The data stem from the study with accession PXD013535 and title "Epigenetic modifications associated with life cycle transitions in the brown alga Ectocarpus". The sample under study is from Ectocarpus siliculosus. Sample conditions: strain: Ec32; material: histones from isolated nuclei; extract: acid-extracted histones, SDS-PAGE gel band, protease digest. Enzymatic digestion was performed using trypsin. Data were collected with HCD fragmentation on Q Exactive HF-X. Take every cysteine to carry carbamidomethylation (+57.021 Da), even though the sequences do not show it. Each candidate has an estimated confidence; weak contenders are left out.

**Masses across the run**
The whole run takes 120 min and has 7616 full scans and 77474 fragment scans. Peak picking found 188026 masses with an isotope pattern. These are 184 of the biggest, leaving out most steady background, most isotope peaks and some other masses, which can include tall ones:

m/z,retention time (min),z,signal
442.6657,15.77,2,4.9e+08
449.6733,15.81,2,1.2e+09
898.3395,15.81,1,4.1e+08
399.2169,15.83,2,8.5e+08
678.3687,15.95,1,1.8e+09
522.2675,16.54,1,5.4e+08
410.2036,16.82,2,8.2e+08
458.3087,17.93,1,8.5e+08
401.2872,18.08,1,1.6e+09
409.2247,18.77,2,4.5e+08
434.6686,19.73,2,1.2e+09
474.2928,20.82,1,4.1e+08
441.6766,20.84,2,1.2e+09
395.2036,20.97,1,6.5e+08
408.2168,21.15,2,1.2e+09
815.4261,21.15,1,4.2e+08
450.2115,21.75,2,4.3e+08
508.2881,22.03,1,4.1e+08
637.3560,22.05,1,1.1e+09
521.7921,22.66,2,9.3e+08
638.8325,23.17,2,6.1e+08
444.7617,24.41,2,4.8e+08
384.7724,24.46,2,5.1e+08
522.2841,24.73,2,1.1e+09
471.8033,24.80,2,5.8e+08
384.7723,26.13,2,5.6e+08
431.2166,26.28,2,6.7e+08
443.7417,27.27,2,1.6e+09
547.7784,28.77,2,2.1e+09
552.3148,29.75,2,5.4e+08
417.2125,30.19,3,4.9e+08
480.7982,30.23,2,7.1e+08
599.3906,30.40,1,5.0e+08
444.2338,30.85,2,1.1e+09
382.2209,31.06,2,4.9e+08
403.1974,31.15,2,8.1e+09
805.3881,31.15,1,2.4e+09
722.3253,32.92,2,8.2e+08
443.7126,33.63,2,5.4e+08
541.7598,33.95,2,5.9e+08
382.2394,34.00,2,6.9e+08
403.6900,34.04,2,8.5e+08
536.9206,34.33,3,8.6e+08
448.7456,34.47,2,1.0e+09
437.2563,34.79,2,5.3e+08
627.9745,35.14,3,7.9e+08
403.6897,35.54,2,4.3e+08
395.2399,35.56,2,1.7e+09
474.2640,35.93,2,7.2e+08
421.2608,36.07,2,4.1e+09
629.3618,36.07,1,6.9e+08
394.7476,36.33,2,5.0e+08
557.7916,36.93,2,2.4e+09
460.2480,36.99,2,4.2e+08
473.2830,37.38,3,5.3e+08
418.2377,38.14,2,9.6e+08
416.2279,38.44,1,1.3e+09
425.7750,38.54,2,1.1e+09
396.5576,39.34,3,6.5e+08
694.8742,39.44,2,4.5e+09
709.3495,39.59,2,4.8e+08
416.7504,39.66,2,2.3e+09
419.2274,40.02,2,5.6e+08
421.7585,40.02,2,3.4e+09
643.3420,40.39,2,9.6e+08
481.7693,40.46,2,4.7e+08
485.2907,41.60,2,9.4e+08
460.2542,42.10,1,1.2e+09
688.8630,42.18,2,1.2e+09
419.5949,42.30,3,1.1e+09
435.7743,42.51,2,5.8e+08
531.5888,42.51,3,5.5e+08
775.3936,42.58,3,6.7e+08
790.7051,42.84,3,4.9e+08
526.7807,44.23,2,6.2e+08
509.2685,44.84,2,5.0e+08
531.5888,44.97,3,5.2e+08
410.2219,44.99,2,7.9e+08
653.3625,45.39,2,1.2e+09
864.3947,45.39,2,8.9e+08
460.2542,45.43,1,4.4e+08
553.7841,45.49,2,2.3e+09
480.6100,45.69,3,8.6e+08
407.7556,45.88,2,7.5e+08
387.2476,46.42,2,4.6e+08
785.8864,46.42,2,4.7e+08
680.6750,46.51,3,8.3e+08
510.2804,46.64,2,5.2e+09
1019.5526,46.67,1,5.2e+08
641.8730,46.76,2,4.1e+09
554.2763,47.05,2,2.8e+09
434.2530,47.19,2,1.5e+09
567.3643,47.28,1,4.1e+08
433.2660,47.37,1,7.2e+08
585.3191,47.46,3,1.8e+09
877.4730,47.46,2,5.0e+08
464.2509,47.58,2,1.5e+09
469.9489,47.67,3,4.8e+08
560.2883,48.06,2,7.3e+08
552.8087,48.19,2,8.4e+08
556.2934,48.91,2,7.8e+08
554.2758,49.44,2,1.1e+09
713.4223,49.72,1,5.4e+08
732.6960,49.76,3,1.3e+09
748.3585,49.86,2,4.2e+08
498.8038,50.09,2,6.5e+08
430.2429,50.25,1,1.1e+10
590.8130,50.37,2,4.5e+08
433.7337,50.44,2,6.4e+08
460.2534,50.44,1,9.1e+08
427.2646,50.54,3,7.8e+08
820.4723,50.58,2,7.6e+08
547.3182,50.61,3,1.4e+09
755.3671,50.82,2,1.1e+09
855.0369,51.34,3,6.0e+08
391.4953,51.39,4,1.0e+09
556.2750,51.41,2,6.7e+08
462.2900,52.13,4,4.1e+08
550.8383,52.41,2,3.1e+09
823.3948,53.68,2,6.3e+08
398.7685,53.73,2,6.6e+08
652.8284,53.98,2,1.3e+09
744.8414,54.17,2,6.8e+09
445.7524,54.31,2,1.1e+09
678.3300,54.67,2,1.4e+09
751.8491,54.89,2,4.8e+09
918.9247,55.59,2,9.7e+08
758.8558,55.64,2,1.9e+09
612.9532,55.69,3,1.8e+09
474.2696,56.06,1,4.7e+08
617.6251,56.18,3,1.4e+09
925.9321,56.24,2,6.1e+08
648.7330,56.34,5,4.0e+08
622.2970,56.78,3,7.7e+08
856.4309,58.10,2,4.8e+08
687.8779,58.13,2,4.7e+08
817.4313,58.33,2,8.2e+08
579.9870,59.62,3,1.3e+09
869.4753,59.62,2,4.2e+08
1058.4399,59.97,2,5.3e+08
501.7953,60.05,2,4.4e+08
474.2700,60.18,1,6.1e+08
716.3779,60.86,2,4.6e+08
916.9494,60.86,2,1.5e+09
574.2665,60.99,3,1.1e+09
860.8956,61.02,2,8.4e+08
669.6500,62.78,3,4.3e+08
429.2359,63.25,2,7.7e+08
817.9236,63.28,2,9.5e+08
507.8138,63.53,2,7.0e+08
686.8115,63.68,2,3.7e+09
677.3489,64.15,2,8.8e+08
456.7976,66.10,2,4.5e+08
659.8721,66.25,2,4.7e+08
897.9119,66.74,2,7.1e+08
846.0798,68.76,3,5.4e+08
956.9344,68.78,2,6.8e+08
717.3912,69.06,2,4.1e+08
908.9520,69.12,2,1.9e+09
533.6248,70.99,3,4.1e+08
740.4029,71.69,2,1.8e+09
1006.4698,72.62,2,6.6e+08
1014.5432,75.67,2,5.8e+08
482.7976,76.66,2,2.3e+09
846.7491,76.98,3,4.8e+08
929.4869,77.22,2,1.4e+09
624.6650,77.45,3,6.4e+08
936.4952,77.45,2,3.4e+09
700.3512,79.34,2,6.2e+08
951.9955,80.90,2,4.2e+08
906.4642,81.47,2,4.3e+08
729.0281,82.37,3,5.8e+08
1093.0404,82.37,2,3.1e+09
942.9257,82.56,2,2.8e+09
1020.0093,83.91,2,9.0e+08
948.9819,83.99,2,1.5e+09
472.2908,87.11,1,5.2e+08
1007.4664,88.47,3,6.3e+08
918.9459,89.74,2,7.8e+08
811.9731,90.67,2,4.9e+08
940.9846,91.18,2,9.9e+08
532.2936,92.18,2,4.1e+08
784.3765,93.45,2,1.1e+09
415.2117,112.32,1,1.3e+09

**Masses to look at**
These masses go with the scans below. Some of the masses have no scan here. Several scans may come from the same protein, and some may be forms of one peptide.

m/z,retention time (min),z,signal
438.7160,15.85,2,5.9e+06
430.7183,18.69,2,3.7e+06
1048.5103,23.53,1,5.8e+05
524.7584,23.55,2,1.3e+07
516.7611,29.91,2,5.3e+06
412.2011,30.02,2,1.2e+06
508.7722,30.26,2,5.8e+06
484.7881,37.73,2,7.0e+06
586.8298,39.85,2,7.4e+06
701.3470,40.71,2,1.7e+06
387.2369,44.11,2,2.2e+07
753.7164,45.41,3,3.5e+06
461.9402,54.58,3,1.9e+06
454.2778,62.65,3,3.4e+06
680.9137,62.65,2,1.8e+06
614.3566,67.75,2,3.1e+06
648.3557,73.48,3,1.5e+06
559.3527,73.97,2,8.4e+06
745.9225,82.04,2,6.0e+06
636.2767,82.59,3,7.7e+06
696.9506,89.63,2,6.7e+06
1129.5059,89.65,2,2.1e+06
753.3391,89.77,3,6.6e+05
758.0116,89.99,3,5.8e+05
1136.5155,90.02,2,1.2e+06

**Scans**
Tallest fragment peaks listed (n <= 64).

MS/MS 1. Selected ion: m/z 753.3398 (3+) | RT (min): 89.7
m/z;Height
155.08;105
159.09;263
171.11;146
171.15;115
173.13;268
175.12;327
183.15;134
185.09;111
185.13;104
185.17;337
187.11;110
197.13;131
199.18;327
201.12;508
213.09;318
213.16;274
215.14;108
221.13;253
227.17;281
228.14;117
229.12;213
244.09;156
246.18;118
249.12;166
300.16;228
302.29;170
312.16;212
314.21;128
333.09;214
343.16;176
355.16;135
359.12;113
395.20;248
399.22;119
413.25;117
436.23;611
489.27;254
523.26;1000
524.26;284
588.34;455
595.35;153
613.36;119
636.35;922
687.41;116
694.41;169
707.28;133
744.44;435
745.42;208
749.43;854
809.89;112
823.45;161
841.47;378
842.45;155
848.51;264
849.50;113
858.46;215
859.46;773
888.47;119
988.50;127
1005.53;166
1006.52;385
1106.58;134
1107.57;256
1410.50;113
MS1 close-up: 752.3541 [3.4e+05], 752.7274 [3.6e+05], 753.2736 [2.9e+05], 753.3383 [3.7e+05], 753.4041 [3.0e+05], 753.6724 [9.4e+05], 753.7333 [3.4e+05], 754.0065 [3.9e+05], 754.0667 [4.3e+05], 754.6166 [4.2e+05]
Assignments: y1 175.12, y4 436.23, y5 523.26, y6 636.35, y7 749.43, y8 848.51, y9(2+) 489.27, b3 333.09, b6 707.28, b12 1410.50, internal LIS 314.21, internal DEN 359.12
Peptide: DGCLNFTDENDEVLISGFGR [high]
Protein: Ribosomal protein S23, component of cytosolic 80S ribosome and 40S small subunit (Esi_0274_0035, D7FUM9)

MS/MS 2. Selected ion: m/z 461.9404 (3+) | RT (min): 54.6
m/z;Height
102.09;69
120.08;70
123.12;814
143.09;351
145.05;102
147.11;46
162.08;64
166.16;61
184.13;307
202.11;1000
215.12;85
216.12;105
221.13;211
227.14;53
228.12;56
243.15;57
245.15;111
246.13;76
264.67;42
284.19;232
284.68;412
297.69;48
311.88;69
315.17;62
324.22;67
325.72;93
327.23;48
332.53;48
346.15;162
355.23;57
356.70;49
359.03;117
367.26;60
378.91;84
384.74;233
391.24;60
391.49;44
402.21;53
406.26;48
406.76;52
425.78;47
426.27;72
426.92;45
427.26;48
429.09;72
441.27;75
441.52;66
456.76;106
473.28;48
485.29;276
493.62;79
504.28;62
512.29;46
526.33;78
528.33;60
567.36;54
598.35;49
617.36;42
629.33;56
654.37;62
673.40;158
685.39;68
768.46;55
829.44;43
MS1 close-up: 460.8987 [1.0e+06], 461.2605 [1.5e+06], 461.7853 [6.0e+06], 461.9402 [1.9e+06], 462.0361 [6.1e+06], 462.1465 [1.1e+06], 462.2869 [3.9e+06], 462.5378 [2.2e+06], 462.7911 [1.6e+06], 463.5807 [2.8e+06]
Assignments: y1 147.11, y6 504.28, y7 617.36, b5 512.29, b7 654.37
Peptide: RGANIAALLAASGAK [high]
Protein: K Homology domain-containing protein (Esi_0182_0027, D8LGY3)

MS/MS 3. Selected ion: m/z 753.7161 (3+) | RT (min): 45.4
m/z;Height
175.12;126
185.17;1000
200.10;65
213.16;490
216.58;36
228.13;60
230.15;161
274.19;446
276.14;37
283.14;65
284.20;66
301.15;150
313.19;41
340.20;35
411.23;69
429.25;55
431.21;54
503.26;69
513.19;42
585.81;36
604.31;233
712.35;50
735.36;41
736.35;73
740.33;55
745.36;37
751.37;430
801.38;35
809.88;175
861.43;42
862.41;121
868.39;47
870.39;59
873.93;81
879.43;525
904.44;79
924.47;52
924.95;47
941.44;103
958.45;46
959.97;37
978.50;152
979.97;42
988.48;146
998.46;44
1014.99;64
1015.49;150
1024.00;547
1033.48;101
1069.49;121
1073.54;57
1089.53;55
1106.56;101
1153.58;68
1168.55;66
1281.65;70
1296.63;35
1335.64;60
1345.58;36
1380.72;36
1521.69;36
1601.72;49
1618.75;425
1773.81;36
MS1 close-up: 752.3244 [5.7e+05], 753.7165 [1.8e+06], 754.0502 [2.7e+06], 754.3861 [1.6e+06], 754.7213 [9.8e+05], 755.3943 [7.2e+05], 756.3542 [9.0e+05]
Assignments: y1 175.12, y2 274.19, y4 503.26, y5 604.31, y6 751.37, y7 879.43, y8 978.50, y9 1106.56, y12 1335.64, y14 1521.69, y15 1618.75, y15(2+) 809.88, y16(2+) 873.93, y18(2+) 959.97, y19(2+) 988.48, y20(2+) 1024.00, b2 213.16, b3 284.20, b13 1153.58, b14 1281.65, b15 1380.72, y7-18 861.43, y7-17 862.41, y7-18(2+) 431.21, y9-17 1089.53, y15-17 1601.72, y19-17(2+) 979.97, y20-18(2+) 1014.99, y20-17(2+) 1015.49, a2 185.17, internal AGA 200.10, internal QV 228.13, internal TK 230.15, internal QF 276.14, internal AGAT 301.15, internal PGEGGD 513.19
Peptide: LVAGATKPGEGGDQVQFTNDVR [very high]
Protein: AB hydrolase-1 domain-containing protein (Esi_0000_0330, D8LB99)

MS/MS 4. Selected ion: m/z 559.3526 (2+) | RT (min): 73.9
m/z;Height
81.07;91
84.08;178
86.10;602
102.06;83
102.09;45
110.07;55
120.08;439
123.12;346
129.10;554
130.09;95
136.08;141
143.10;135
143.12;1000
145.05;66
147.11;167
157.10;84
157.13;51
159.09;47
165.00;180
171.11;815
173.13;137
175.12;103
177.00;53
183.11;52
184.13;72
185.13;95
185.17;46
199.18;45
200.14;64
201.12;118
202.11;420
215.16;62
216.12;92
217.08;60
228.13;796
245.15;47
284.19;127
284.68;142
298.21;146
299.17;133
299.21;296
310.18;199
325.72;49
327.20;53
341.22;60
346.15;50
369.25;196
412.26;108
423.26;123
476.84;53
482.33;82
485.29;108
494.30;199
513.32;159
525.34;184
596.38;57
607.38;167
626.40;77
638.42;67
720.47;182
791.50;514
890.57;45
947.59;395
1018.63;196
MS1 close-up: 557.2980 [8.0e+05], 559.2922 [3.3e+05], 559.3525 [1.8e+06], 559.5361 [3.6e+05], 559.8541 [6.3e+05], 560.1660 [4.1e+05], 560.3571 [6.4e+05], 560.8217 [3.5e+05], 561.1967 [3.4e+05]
Assignments: y1 147.11, y2 310.18, y3 423.26, y4 494.30, y5 607.38, y6 720.47, y7 791.50, y8 890.57, y9 947.59, y10 1018.63, b2 171.11, b3 228.13, b4 327.20, y1-18 129.10, y1-17 130.09, a2 143.12, a3 200.14, a4 299.21, internal GV 157.10, internal AL-28 157.13, internal AL 185.13, internal ALL 298.21, internal AGVA 299.17, internal GVAL 341.22, internal ALLA 369.25, imm K-17 84.08, imm L/I 86.10, imm Y 136.08
Peptide: VAGVALLALYK [very high]
Protein: Ribosomal protein S23, component of cytosolic 80S ribosome and 40S small subunit (Esi_0274_0035, D7FUM9)

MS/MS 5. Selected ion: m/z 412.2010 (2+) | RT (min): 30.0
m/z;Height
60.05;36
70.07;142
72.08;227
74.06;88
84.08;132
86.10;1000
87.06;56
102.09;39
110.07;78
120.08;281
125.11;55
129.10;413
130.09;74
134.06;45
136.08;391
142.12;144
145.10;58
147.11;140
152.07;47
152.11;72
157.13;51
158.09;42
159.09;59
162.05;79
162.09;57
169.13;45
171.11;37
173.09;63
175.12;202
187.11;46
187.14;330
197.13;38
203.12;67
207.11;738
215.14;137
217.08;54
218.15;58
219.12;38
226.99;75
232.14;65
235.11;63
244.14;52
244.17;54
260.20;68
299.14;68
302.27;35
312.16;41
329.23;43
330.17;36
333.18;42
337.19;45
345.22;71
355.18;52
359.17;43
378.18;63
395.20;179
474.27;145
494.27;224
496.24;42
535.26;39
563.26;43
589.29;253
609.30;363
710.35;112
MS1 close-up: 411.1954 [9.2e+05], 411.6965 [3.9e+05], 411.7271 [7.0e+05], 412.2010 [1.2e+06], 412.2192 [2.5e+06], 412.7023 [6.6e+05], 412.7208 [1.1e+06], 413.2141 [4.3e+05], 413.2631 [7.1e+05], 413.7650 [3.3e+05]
Assignments: y1 175.12, y3 345.22, y4 474.27, y5 589.29, b2 235.11, y1-17 158.09, a1 60.05, a2 207.11, imm V 72.08, imm F 120.08
Peptide: SFDEAVR [high]
Protein: AB hydrolase-1 domain-containing protein (Esi_0000_0330, D8LB99)
Probable co-eluting peptide: LTDVYGR, charge 2, m/z 412.22; its peaks: b2 215.14, y2 232.14, b3 330.17, y3 395.20, y4 494.27, y5 609.30, y6 710.35

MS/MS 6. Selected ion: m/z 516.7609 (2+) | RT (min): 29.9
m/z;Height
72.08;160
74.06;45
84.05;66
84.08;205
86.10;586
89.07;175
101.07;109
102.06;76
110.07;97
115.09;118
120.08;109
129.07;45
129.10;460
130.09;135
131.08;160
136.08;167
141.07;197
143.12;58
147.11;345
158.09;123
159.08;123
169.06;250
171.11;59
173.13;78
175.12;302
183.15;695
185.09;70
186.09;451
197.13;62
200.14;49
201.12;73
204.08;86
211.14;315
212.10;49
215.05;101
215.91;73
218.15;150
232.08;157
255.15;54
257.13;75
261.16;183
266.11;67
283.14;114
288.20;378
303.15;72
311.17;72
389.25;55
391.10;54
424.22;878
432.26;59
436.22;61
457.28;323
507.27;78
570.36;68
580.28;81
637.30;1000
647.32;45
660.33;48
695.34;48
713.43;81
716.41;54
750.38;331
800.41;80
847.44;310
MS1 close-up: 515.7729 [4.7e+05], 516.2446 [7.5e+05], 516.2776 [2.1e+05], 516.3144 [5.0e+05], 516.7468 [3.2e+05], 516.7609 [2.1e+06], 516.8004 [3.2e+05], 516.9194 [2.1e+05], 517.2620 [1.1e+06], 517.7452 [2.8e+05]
Assignments: y1 147.11, y2 218.15, y4 436.22, y6 580.28, y7 637.30, y8 750.38, y9 847.44, y9(2+) 424.22, b2 186.09, b3 283.14, y1-18 129.10, y1-17 130.09, y2-18 200.14, y2-17 201.12, b2-17 169.06, b3-17 266.11, a2 158.09, a3 255.15, internal LG-28 143.12, internal LG 171.11, internal PL-28 183.15, internal PL 211.14, internal NP 212.10, imm K-17 84.08, imm L/I 86.10
Peptide: ANPLGGSSMAK [very high]
Protein: Ribosomal protein S23, component of cytosolic 80S ribosome and 40S small subunit (Esi_0274_0035, D7FUM9)

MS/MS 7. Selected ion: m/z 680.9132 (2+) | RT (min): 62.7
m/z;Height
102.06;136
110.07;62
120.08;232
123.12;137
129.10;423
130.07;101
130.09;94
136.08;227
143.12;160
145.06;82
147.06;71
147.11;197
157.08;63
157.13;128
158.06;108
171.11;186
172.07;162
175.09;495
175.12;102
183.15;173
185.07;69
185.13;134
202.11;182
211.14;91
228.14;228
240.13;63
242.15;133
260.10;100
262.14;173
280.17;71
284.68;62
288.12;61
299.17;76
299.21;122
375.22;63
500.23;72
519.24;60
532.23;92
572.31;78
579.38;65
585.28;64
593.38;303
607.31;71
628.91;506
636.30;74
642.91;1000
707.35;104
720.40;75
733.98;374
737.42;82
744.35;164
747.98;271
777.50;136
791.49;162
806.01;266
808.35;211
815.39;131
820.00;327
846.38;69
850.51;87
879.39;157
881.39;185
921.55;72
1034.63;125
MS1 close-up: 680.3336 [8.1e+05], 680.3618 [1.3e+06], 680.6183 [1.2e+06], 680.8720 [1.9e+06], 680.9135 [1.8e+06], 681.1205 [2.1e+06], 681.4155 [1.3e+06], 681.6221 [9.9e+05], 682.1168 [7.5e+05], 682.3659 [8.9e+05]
Against scan 4, this peptide measures about 243.12 Da heavier. Shared peaks include scan 4's b2, b3 and y1. Moved by the same mass: scan 4's y4 to 737.42 (y6 here), y5 to 850.51 (y7 here), y7 to 1034.63 (y9 here).
Assignments: y1 147.11, y2 262.14, y6 737.42, y7 850.51, y9 1034.63, b2 171.11, b3 228.14, y1-18 129.10, y1-17 130.09, y6-17 720.40, a2 143.12, imm Y 136.08
Peptide: VAGVALLALYKDK [very high]
Protein: Ribosomal protein S23, component of cytosolic 80S ribosome and 40S small subunit (Esi_0274_0035, D7FUM9)

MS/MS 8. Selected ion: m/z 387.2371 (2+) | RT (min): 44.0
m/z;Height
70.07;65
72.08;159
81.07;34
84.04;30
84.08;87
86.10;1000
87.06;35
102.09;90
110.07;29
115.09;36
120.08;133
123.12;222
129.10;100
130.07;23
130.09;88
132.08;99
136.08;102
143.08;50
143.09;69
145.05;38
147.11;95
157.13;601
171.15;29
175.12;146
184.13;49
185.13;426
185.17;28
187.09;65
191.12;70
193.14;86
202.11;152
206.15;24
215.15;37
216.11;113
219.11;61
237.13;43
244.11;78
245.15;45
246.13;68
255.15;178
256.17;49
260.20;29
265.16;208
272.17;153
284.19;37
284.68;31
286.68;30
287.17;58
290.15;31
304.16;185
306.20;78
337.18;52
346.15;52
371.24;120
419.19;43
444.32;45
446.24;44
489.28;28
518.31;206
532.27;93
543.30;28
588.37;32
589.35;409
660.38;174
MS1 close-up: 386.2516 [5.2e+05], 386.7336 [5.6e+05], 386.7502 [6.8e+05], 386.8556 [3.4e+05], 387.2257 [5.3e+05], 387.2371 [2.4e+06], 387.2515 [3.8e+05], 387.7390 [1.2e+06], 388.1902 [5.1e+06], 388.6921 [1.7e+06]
Assignments: y1 175.12, y2 272.17, y3 371.24, y4 518.31, y5 589.35, y6 660.38, b2 185.13, b3 256.17, y2-17 255.15, a2 157.13, internal AA-28 115.09, internal AA 143.08, internal AF-28 191.12, internal AF 219.11, internal AAF 290.15, imm P 70.07, imm V 72.08, imm L/I 86.10, imm F 120.08
Peptide: LAAFVPR [very high]
Protein: Ribosomal protein S23, component of cytosolic 80S ribosome and 40S small subunit (Esi_0274_0035, D7FUM9)

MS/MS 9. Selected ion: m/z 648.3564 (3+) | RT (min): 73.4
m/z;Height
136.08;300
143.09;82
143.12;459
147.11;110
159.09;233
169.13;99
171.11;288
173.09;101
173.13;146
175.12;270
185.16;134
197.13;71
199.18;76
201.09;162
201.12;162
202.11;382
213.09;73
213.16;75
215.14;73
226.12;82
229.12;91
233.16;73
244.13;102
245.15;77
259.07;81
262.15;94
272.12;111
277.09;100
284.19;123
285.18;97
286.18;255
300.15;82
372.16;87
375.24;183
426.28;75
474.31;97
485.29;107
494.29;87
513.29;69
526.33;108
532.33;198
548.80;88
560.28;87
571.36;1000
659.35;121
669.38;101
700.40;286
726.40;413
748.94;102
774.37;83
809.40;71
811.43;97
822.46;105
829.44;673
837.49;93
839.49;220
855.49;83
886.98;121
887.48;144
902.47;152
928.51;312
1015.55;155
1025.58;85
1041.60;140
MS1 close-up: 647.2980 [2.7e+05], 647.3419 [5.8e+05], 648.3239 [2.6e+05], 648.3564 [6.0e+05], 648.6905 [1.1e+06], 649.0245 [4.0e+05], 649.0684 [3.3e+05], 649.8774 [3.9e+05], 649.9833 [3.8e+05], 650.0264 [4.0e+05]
Assignments: y1 175.12, y2 262.15, y3 375.24, y4 474.31, y5 571.36, y5(2+) 286.18, y6 700.40, y7 829.44, y8 928.51, y9 1041.60, y13(2+) 748.94, y14(2+) 822.46, y15(2+) 886.98, b2 171.11, b3 300.15, b5 560.28, b6 659.35, b7 774.37, b8 902.47, b9 1015.55, y7-18 811.43, b10-18(2+) 548.80, a2 143.12, internal PV-28 169.13, internal LS-28 173.13, internal LV-28 185.16, internal PV 197.13, internal LS 201.12, internal LV 213.16, internal VE 229.12, internal DK 244.13, internal EM(ox) 277.09, y15(2+)+i 887.48
Peptide: AVEM(ox)LVDKLVEEPVLSR [very high]
Protein: K Homology domain-containing protein (Esi_0182_0027, D8LGY3)

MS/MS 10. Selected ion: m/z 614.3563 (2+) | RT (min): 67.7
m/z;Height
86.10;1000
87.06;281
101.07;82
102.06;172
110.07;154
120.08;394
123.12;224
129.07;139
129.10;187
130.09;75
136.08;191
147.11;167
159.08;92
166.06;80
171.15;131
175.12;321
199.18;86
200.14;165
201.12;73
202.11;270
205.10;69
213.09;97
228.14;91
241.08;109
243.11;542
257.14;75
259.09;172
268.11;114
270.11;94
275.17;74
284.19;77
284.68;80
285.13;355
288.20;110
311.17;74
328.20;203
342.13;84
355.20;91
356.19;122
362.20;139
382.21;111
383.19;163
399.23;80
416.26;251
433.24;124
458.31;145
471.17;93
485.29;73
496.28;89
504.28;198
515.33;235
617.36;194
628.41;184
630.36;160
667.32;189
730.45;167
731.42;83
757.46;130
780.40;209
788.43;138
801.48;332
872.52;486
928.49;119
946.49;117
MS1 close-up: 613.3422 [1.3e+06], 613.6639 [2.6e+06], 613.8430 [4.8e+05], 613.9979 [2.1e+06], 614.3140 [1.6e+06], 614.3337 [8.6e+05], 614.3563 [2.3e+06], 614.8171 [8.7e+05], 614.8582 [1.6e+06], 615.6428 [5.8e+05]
Compared with scan 2, the neutral mass is about 156.10 Da lighter. The peaks in common include that scan's y1, y6 and y7. Moved by the same mass: that scan's b5 to 356.19 (b4 here).
Assignments: y1 147.11, y3 275.17, y4 362.20, y5 433.24, y6 504.28, y7 617.36, y8 730.45, y9 801.48, y10 872.52, b2 129.07, b3 243.11, b4 356.19, y1-18 129.10, y1-17 130.09, y2-18 200.14, y2-17 201.12, a2 101.07, a4 328.20, imm L/I 86.10, imm N 87.06
Peptide: GANIAALLAASGAK [very high]
Protein: K Homology domain-containing protein (Esi_0182_0027, D8LGY3)
Probable co-eluting peptide: FHPDGLILGTGTGDALVR, charge 3, m/z 613.66; its peaks: y1 175.12, b2 285.13, y4 458.31, y6 630.36, b6 667.32, b7 780.40, y8 788.43, y10 946.49

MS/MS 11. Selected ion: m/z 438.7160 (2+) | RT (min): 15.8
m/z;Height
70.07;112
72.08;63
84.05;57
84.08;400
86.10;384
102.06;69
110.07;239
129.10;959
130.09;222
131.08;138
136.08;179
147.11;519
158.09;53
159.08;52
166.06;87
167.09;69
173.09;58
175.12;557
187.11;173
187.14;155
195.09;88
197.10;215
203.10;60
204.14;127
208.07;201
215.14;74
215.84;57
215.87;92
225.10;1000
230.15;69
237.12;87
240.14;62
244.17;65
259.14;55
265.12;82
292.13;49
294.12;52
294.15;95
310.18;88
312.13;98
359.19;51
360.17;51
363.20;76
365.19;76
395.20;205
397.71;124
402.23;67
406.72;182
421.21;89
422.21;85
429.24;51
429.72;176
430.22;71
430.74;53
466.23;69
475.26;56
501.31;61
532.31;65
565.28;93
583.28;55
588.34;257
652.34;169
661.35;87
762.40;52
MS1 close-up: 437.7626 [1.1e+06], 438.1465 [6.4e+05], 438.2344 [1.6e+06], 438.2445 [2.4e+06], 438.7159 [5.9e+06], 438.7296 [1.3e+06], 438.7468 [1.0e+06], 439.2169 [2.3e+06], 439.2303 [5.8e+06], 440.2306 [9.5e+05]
Assignments: y1 147.11, y2 294.15, y3 365.19, y4 466.23, y6 652.34, y7(2+) 395.20, b2 225.10, b3 312.13, y1-18 129.10, y1-17 130.09, y2-64 230.15, y4-64 402.23, y5-64 501.31, y6-64 588.34, y7-64(2+) 363.20, b3-18 294.12, b6-18 565.28, a2 197.10, prec-64(2+) 406.72, internal SVTA 359.19, imm V 72.08, imm K-17 84.08, imm H 110.07
Peptide: SHSVTAM(ox)K [very high]
Protein: Ribosomal protein S23, component of cytosolic 80S ribosome and 40S small subunit (Esi_0274_0035, D7FUM9)

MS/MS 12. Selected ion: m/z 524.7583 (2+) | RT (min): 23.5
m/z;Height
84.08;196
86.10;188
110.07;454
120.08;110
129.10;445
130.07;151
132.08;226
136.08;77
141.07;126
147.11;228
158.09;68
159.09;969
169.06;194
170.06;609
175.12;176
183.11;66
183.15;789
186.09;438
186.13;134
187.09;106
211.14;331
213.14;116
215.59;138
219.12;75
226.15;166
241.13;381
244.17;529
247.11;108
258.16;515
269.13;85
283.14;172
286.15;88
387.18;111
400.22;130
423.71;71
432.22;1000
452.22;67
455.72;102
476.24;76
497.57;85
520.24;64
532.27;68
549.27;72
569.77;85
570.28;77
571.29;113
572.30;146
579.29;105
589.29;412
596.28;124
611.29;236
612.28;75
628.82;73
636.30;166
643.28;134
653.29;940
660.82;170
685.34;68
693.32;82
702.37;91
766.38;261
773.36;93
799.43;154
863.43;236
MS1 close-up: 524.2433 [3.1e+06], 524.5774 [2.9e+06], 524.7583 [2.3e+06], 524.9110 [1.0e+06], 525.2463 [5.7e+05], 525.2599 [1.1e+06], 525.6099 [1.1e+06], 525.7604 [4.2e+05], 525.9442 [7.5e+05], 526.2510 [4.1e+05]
Compared with scan 6, this peptide measures about 15.99 Da heavier. Recurring here: scan 6's b2, b3 and y1. Moved by the same mass: that scan's y4 to 452.22, y6 to 596.28, y7 to 653.29, y8 to 766.38, y9 to 863.43.
Assignments: y1 147.11, y4 452.22, y6 596.28, y7 653.29, y8 766.38, y9 863.43, y9(2+) 432.22, b2 186.09, b3 283.14, y1-18 129.10, y7-64 589.29, y9-64 799.43, y9-64(2+) 400.22, b2-17 169.06, b7-18 579.29, a2 158.09, imm K-17 84.08, imm L/I 86.10, b2+i 187.09
Peptide: ANPLGGSSM(ox)AK [very high]
Protein: Ribosomal protein S23, component of cytosolic 80S ribosome and 40S small subunit (Esi_0274_0035, D7FUM9)

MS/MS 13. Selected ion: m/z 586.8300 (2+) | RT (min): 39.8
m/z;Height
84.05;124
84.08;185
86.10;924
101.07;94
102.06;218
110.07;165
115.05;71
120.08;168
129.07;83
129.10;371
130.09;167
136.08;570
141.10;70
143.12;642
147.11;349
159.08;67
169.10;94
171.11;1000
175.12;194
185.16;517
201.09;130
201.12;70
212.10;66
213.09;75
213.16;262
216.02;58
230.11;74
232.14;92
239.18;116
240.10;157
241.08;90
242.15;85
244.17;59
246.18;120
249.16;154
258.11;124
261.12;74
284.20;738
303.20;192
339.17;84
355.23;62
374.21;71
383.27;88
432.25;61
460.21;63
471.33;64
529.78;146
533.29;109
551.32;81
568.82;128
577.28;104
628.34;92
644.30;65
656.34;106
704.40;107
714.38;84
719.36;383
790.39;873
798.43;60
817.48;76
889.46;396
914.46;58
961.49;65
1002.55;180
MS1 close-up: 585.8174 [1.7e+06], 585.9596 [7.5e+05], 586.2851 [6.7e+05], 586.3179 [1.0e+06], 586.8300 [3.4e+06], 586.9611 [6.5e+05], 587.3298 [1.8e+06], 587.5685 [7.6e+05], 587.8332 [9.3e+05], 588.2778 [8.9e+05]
Assignments: y1 147.11, y2 246.18, y3 303.20, y4 432.25, y5 533.29, y7 719.36, y8 790.39, y9 889.46, y10 1002.55, b2 171.11, b3 284.20, b4 383.27, y1-18 129.10, y1-17 130.09, a2 143.12, internal AG-28 101.07, internal AG 129.07, internal VL-28 185.16, internal VL 213.16, internal AGE-18 240.10, internal AGE 258.11, imm E-18 84.05, imm K-17 84.08, imm L/I 86.10, imm E 102.06
Peptide: AVLVAGETEGVK [very high]
Protein: K Homology domain-containing protein (Esi_0182_0027, D8LGY3)

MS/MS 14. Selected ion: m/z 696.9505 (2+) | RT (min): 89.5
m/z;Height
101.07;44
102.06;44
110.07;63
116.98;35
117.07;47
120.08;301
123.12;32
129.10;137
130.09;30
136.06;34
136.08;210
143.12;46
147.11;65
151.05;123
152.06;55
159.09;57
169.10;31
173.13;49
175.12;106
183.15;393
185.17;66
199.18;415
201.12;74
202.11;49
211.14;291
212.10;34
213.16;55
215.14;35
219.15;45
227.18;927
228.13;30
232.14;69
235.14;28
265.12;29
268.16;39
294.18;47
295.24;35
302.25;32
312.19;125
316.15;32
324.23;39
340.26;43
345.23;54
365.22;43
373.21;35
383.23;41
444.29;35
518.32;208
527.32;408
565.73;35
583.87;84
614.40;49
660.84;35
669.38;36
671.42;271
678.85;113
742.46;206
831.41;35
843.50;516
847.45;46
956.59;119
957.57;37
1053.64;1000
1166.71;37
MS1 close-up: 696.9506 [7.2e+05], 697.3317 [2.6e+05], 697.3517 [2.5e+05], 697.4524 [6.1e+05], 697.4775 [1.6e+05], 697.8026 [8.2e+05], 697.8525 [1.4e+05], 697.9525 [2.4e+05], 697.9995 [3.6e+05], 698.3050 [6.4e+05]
Assignments: y1 175.12, y2 232.14, y3 345.23, y4 444.29, y6 614.40, y7 671.42, y8 742.46, y9 843.50, y10 956.59, y11 1053.64, y11(2+) 527.32, y12(2+) 583.87, b2 227.18, b3 340.26, y11-18(2+) 518.32, a2 199.18, internal IP-28 183.15, internal LV-28 185.17, internal IP 211.14, internal LV 213.16, internal LT 215.14, internal GGL 228.13, internal PLT-18 294.18, internal PLT 312.19, internal LIP 324.23, internal PLTA 383.23
Peptide: LLIPLTAGGLVIGR [very high]
Protein: K Homology domain-containing protein (Esi_0182_0027, D8LGY3)

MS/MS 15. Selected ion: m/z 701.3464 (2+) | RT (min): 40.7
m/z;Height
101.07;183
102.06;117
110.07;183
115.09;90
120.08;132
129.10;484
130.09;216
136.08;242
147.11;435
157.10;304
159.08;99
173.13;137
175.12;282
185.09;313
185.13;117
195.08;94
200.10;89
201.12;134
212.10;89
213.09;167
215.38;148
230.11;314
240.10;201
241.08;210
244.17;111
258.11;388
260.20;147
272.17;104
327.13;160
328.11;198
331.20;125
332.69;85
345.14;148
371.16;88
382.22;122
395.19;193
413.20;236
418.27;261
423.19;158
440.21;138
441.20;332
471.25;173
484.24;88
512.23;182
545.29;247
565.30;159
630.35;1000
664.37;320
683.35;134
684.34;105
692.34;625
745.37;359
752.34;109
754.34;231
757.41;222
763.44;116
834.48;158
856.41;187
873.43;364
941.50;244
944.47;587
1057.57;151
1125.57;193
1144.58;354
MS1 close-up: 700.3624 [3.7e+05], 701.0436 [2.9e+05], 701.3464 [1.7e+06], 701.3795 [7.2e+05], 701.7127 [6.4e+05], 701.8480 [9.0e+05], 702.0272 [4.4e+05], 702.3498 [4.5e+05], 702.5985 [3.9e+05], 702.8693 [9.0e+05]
Assignments: y1 147.11, y2 260.20, y4 418.27, y6 630.35, y7 745.37, y8 873.43, y9 944.47, y11 1144.58, b2 258.11, b3 345.14, y1-18 129.10, y1-17 130.09, y8-17 856.41, b2-18 240.10, b2-17 241.08, b3-18 327.13, b3-17 328.11, b4-18 440.21, b4-17 441.20, b5-17 512.23, b7-18 754.34, a1 101.07, a2 230.11, prec-18(2+) 692.34, internal SA 159.08, internal SL-28 173.13, internal DP-28 185.09, internal LA 185.13, internal AQ 200.10, internal SL 201.12, internal DP 213.09, internal PDSA 371.16, internal PDSAI 484.24, imm E 102.06
Peptide: QESLAQDPDSAIK [very high]
Protein: K Homology domain-containing protein (Esi_0182_0027, D8LGY3)

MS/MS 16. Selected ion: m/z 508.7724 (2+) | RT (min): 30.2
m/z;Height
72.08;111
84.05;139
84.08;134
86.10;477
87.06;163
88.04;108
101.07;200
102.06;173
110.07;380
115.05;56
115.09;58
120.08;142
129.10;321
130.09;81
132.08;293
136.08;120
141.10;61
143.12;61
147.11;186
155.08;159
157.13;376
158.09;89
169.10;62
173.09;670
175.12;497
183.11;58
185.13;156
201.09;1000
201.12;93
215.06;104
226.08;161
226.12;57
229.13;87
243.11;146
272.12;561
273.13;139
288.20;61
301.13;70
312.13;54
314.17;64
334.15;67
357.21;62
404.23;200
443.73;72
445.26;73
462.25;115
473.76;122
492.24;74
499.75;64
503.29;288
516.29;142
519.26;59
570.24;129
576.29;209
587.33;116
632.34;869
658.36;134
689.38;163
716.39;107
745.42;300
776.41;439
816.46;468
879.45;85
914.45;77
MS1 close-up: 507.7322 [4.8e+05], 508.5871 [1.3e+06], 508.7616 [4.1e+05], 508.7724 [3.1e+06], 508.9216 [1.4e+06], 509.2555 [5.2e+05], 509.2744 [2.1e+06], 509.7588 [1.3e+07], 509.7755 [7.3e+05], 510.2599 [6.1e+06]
Assignments: y1 175.12, y3 404.23, y4 503.29, y5 632.34, y6 745.42, y7 816.46, b2 201.09, b3 272.12, y1-17 158.09, a2 173.09, internal AI-28 157.13, internal VT-18 183.11, internal AI 185.13, internal VT 201.12, internal EAI 314.17, imm V 72.08, imm E-18 84.05, imm L/I 86.10, imm Q 101.07, imm E 102.06
Peptide: AEAIEVTQR [very high]
Protein: K Homology domain-containing protein (Esi_0182_0027, D8LGY3)

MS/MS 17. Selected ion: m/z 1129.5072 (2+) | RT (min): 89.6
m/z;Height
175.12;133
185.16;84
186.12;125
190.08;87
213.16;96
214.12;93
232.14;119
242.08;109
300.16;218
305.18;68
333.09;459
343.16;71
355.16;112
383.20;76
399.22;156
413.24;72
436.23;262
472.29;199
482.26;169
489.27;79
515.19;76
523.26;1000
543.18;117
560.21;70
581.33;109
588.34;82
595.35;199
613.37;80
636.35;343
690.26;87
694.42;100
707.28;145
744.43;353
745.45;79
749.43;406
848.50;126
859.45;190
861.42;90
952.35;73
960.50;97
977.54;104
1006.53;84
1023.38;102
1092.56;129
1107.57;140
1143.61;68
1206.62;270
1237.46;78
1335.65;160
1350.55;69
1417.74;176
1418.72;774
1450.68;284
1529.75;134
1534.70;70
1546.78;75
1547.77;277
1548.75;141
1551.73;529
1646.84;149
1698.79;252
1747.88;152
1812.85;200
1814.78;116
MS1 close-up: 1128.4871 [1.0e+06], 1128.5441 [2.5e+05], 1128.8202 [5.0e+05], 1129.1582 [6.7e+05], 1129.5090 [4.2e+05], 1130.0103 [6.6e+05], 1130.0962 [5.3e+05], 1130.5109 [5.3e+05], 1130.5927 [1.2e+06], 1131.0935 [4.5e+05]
Same neutral mass as scan 1, at another charge and at about the same time. The peaks in common include scan 1's b3, b6, y1, y4, y5, y6, y7 and y8.
Assignments: y1 175.12, y2 232.14, y4 436.23, y5 523.26, y6 636.35, y7 749.43, y8 848.50, y9 977.54, y10 1092.56, y11 1206.62, y12 1335.65, y13 1450.68, y14 1551.73, y15 1698.79, y16 1812.85, b3 333.09, b6 707.28, y14-17 1534.70, b5-17 543.18, b6-17 690.26, internal VL-28 185.16, internal VL 213.16
Peptide: DGCLNFTDENDEVLISGFGR [very high]
Protein: Ribosomal protein S23, component of cytosolic 80S ribosome and 40S small subunit (Esi_0274_0035, D7FUM9)

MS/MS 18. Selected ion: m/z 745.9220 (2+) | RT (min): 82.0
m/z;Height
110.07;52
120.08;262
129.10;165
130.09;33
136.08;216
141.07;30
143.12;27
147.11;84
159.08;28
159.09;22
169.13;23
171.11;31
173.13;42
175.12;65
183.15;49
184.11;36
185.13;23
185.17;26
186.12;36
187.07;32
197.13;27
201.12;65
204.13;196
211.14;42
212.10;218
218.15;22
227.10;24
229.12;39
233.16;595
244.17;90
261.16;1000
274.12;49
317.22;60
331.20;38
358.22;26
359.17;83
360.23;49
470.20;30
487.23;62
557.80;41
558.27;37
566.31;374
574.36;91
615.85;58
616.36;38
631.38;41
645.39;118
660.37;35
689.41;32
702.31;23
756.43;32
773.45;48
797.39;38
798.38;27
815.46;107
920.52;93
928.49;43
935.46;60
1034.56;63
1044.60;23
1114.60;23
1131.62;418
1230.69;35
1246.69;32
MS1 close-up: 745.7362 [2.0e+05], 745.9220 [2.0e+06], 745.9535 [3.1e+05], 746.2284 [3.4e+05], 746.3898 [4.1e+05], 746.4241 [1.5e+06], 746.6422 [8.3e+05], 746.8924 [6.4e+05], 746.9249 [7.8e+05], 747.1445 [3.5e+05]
Assignments: y1 147.11, y2 204.13, y3 317.22, y6 574.36, y7 645.39, y8 773.45, y9 920.52, y10 1034.56, y11 1131.62, y11(2+) 566.31, y12 1230.69, y12(2+) 615.85, b2 261.16, b3 360.23, y1-18 129.10, y1-17 130.09, y2-18 186.12, y8-17 756.43, y11-17(2+) 557.80, a2 233.16, internal IG-28 143.12, internal VP-28 169.13, internal IG 171.11, internal SL-28 173.13, internal PN-28 184.11, internal VP 197.13, internal SL 201.12, internal PN 212.10, internal PNF 359.17, internal PNFQ 487.23, internal PNFQA 558.27, imm F 120.08
Peptide: FLVPNFQAGSLIGK [very high]
Protein: K Homology domain-containing protein (Esi_0182_0027, D8LGY3)

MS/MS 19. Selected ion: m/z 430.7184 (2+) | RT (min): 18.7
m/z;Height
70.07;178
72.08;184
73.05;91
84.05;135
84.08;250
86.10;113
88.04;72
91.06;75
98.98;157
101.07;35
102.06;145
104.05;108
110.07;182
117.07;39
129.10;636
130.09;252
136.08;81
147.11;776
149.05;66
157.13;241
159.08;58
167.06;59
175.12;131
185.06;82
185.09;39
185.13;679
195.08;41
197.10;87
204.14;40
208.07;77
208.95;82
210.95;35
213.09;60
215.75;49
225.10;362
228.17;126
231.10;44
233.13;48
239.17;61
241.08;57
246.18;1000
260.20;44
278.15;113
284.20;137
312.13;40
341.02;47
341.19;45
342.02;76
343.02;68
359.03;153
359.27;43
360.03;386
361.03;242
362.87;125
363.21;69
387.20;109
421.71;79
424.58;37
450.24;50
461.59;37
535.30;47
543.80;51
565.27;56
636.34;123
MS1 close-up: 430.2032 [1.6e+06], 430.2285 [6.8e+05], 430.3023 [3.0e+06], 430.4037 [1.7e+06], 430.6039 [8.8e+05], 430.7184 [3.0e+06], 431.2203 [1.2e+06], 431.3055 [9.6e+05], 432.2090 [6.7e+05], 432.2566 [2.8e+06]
Relative to scan 11, the neutral mass is about 16.00 Da lighter. The peaks in common include that scan's b2, b3 and y1. Shifted by that mass, divided by the ion's charge: that scan's y2 to 278.15, y4 to 450.24, y6 to 636.34, y7(2+) to 387.20.
Assignments: y1 147.11, y2 278.15, y4 450.24, y6 636.34, y7(2+) 387.20, b2 225.10, b3 312.13, y1-18 129.10, y1-17 130.09, b6-18 565.27, a2 197.10, prec-18(2+) 421.71, imm V 72.08, imm K-17 84.08, imm M 104.05, imm H 110.07
Peptide: SHSVTAMK [very high]
Protein: Ribosomal protein S23, component of cytosolic 80S ribosome and 40S small subunit (Esi_0274_0035, D7FUM9)

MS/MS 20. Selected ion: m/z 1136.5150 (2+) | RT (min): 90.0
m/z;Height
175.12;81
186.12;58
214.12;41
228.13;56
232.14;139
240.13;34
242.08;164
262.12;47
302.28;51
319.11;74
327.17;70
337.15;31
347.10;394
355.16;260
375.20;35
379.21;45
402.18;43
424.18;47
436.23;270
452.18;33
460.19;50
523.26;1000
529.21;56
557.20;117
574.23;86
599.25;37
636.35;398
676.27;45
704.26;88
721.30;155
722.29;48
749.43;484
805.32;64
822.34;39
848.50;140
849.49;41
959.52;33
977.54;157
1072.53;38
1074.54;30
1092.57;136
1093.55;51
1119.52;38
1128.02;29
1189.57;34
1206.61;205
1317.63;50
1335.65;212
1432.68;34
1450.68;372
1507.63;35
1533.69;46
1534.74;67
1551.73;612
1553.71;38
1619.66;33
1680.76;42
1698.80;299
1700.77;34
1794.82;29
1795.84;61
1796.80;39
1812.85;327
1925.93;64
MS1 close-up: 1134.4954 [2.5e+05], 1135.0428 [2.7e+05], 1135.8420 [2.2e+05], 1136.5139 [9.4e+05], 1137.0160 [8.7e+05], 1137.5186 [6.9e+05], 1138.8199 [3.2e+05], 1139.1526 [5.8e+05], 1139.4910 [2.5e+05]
Assignments: no assignments
Peptide: no reliable match

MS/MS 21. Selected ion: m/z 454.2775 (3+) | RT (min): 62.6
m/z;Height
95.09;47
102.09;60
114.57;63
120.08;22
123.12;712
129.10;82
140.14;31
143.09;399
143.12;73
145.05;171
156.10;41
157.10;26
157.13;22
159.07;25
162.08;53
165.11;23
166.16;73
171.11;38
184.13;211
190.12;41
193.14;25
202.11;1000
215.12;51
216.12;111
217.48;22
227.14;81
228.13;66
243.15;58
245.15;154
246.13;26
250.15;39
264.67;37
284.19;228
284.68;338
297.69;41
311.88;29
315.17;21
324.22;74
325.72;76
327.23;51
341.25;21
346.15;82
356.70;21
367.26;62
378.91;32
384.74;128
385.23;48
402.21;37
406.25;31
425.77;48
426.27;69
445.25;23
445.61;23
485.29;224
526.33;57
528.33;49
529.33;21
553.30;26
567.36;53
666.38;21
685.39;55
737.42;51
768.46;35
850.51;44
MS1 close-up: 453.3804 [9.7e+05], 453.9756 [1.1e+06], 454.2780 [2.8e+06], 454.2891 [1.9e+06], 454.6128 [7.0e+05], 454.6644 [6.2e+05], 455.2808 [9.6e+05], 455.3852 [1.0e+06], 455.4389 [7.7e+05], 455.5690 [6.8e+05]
Same neutral mass as scan 7, at another charge and at about the same time. Shared peaks include that scan's b2, b3, y6 and y7.
Assignments: y4 553.30, y5 666.38, y6 737.42, y7 850.51, b2 171.11, b3 228.13, y1-18 129.10, a2 143.12
Peptide: VAGVALLALYKDK [high]
Protein: Ribosomal protein S23, component of cytosolic 80S ribosome and 40S small subunit (Esi_0274_0035, D7FUM9)

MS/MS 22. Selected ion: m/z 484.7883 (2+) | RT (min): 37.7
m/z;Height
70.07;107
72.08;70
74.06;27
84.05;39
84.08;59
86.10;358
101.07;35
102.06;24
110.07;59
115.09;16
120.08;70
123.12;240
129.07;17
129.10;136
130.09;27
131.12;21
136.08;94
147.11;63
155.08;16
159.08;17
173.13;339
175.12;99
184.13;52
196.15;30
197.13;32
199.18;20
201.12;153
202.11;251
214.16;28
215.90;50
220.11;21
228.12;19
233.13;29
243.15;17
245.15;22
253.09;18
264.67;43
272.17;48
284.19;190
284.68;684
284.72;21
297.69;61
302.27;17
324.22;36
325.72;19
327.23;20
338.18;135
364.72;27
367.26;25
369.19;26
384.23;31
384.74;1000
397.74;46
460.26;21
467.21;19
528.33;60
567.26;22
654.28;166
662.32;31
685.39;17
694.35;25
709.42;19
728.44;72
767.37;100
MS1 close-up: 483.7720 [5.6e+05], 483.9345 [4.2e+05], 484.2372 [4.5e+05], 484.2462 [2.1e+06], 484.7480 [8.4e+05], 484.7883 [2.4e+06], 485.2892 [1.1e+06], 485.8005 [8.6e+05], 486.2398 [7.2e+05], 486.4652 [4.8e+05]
Assignments: no assignments
Peptide: unassigned

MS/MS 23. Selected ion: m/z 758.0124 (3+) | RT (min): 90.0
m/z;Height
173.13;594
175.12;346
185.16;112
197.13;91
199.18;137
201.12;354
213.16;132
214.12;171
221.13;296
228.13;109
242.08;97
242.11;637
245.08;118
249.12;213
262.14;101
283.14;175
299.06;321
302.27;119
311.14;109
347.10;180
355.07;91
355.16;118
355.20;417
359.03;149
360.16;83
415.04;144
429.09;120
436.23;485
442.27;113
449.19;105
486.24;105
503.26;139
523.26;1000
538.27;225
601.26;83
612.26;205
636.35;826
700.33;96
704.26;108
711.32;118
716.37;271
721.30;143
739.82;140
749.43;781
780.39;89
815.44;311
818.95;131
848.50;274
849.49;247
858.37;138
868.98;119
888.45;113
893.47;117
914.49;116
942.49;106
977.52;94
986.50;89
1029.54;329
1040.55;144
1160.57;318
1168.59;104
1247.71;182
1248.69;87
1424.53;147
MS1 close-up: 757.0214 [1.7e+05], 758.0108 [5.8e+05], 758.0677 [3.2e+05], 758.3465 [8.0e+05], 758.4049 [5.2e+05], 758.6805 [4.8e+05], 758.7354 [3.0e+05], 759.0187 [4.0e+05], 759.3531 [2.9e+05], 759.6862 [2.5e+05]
Assignments: no assignments
Peptide: no reliable match

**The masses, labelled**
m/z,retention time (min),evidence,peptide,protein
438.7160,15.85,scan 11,SHSVTAM(ox)K,"Ribosomal protein S23, component of cytosolic 80S ribosome and 40S small subunit (D7FUM9)"
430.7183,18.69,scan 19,SHSVTAMK,"Ribosomal protein S23, component of cytosolic 80S ribosome and 40S small subunit (D7FUM9)"
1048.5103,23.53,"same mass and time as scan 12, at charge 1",ANPLGGSSM(ox)AK,"Ribosomal protein S23, component of cytosolic 80S ribosome and 40S small subunit (D7FUM9)"
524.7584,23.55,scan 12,ANPLGGSSM(ox)AK,"Ribosomal protein S23, component of cytosolic 80S ribosome and 40S small subunit (D7FUM9)"
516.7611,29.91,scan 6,ANPLGGSSMAK,"Ribosomal protein S23, component of cytosolic 80S ribosome and 40S small subunit (D7FUM9)"
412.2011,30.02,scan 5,SFDEAVR,AB hydrolase-1 domain-containing protein (D8LB99)
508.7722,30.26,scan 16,AEAIEVTQR,K Homology domain-containing protein (D8LGY3)
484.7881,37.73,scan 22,no label,-
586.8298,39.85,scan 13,AVLVAGETEGVK,K Homology domain-containing protein (D8LGY3)
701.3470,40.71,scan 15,QESLAQDPDSAIK,K Homology domain-containing protein (D8LGY3)
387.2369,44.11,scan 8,LAAFVPR,"Ribosomal protein S23, component of cytosolic 80S ribosome and 40S small subunit (D7FUM9)"
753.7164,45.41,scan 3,LVAGATKPGEGGDQVQFTNDVR,AB hydrolase-1 domain-containing protein (D8LB99)
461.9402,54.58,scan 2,RGANIAALLAASGAK,K Homology domain-containing protein (D8LGY3)
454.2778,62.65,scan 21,VAGVALLALYKDK,"Ribosomal protein S23, component of cytosolic 80S ribosome and 40S small subunit (D7FUM9)"
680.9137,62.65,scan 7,VAGVALLALYKDK,"Ribosomal protein S23, component of cytosolic 80S ribosome and 40S small subunit (D7FUM9)"
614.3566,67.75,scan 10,GANIAALLAASGAK,K Homology domain-containing protein (D8LGY3)
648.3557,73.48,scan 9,AVEM(ox)LVDKLVEEPVLSR,K Homology domain-containing protein (D8LGY3)
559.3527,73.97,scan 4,VAGVALLALYK,"Ribosomal protein S23, component of cytosolic 80S ribosome and 40S small subunit (D7FUM9)"
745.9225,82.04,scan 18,FLVPNFQAGSLIGK,K Homology domain-containing protein (D8LGY3)
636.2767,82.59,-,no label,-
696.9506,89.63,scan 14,LLIPLTAGGLVIGR,K Homology domain-containing protein (D8LGY3)
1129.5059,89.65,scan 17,DGCLNFTDENDEVLISGFGR,"Ribosomal protein S23, component of cytosolic 80S ribosome and 40S small subunit (D7FUM9)"
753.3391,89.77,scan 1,DGCLNFTDENDEVLISGFGR,"Ribosomal protein S23, component of cytosolic 80S ribosome and 40S small subunit (D7FUM9)"
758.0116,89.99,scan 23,no label,-
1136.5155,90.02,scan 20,no label,-

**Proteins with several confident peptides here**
- Scans 1, 4, 6, 7, 8, 11, 12, 17, 19 and 21: 6 peptides of Ribosomal protein S23, component of cytosolic 80S ribosome and 40S small subunit (Esi_0274_0035, D7FUM9). These scans cover residues 93-111, 144-170 and 188-200 of its 206 residues.
- Scans 2, 9, 10, 13, 14, 15, 16 and 18: 8 peptides of K Homology domain-containing protein (Esi_0182_0027, D8LGY3). These scans cover residues 76-102, 134-145, 174-211 and 239-255 of its 296 residues.
- Scans 3 and 5: 2 peptides of AB hydrolase-1 domain-containing protein (Esi_0000_0330, D8LB99). These scans cover residues 174-180 and 203-224 of its 225 residues.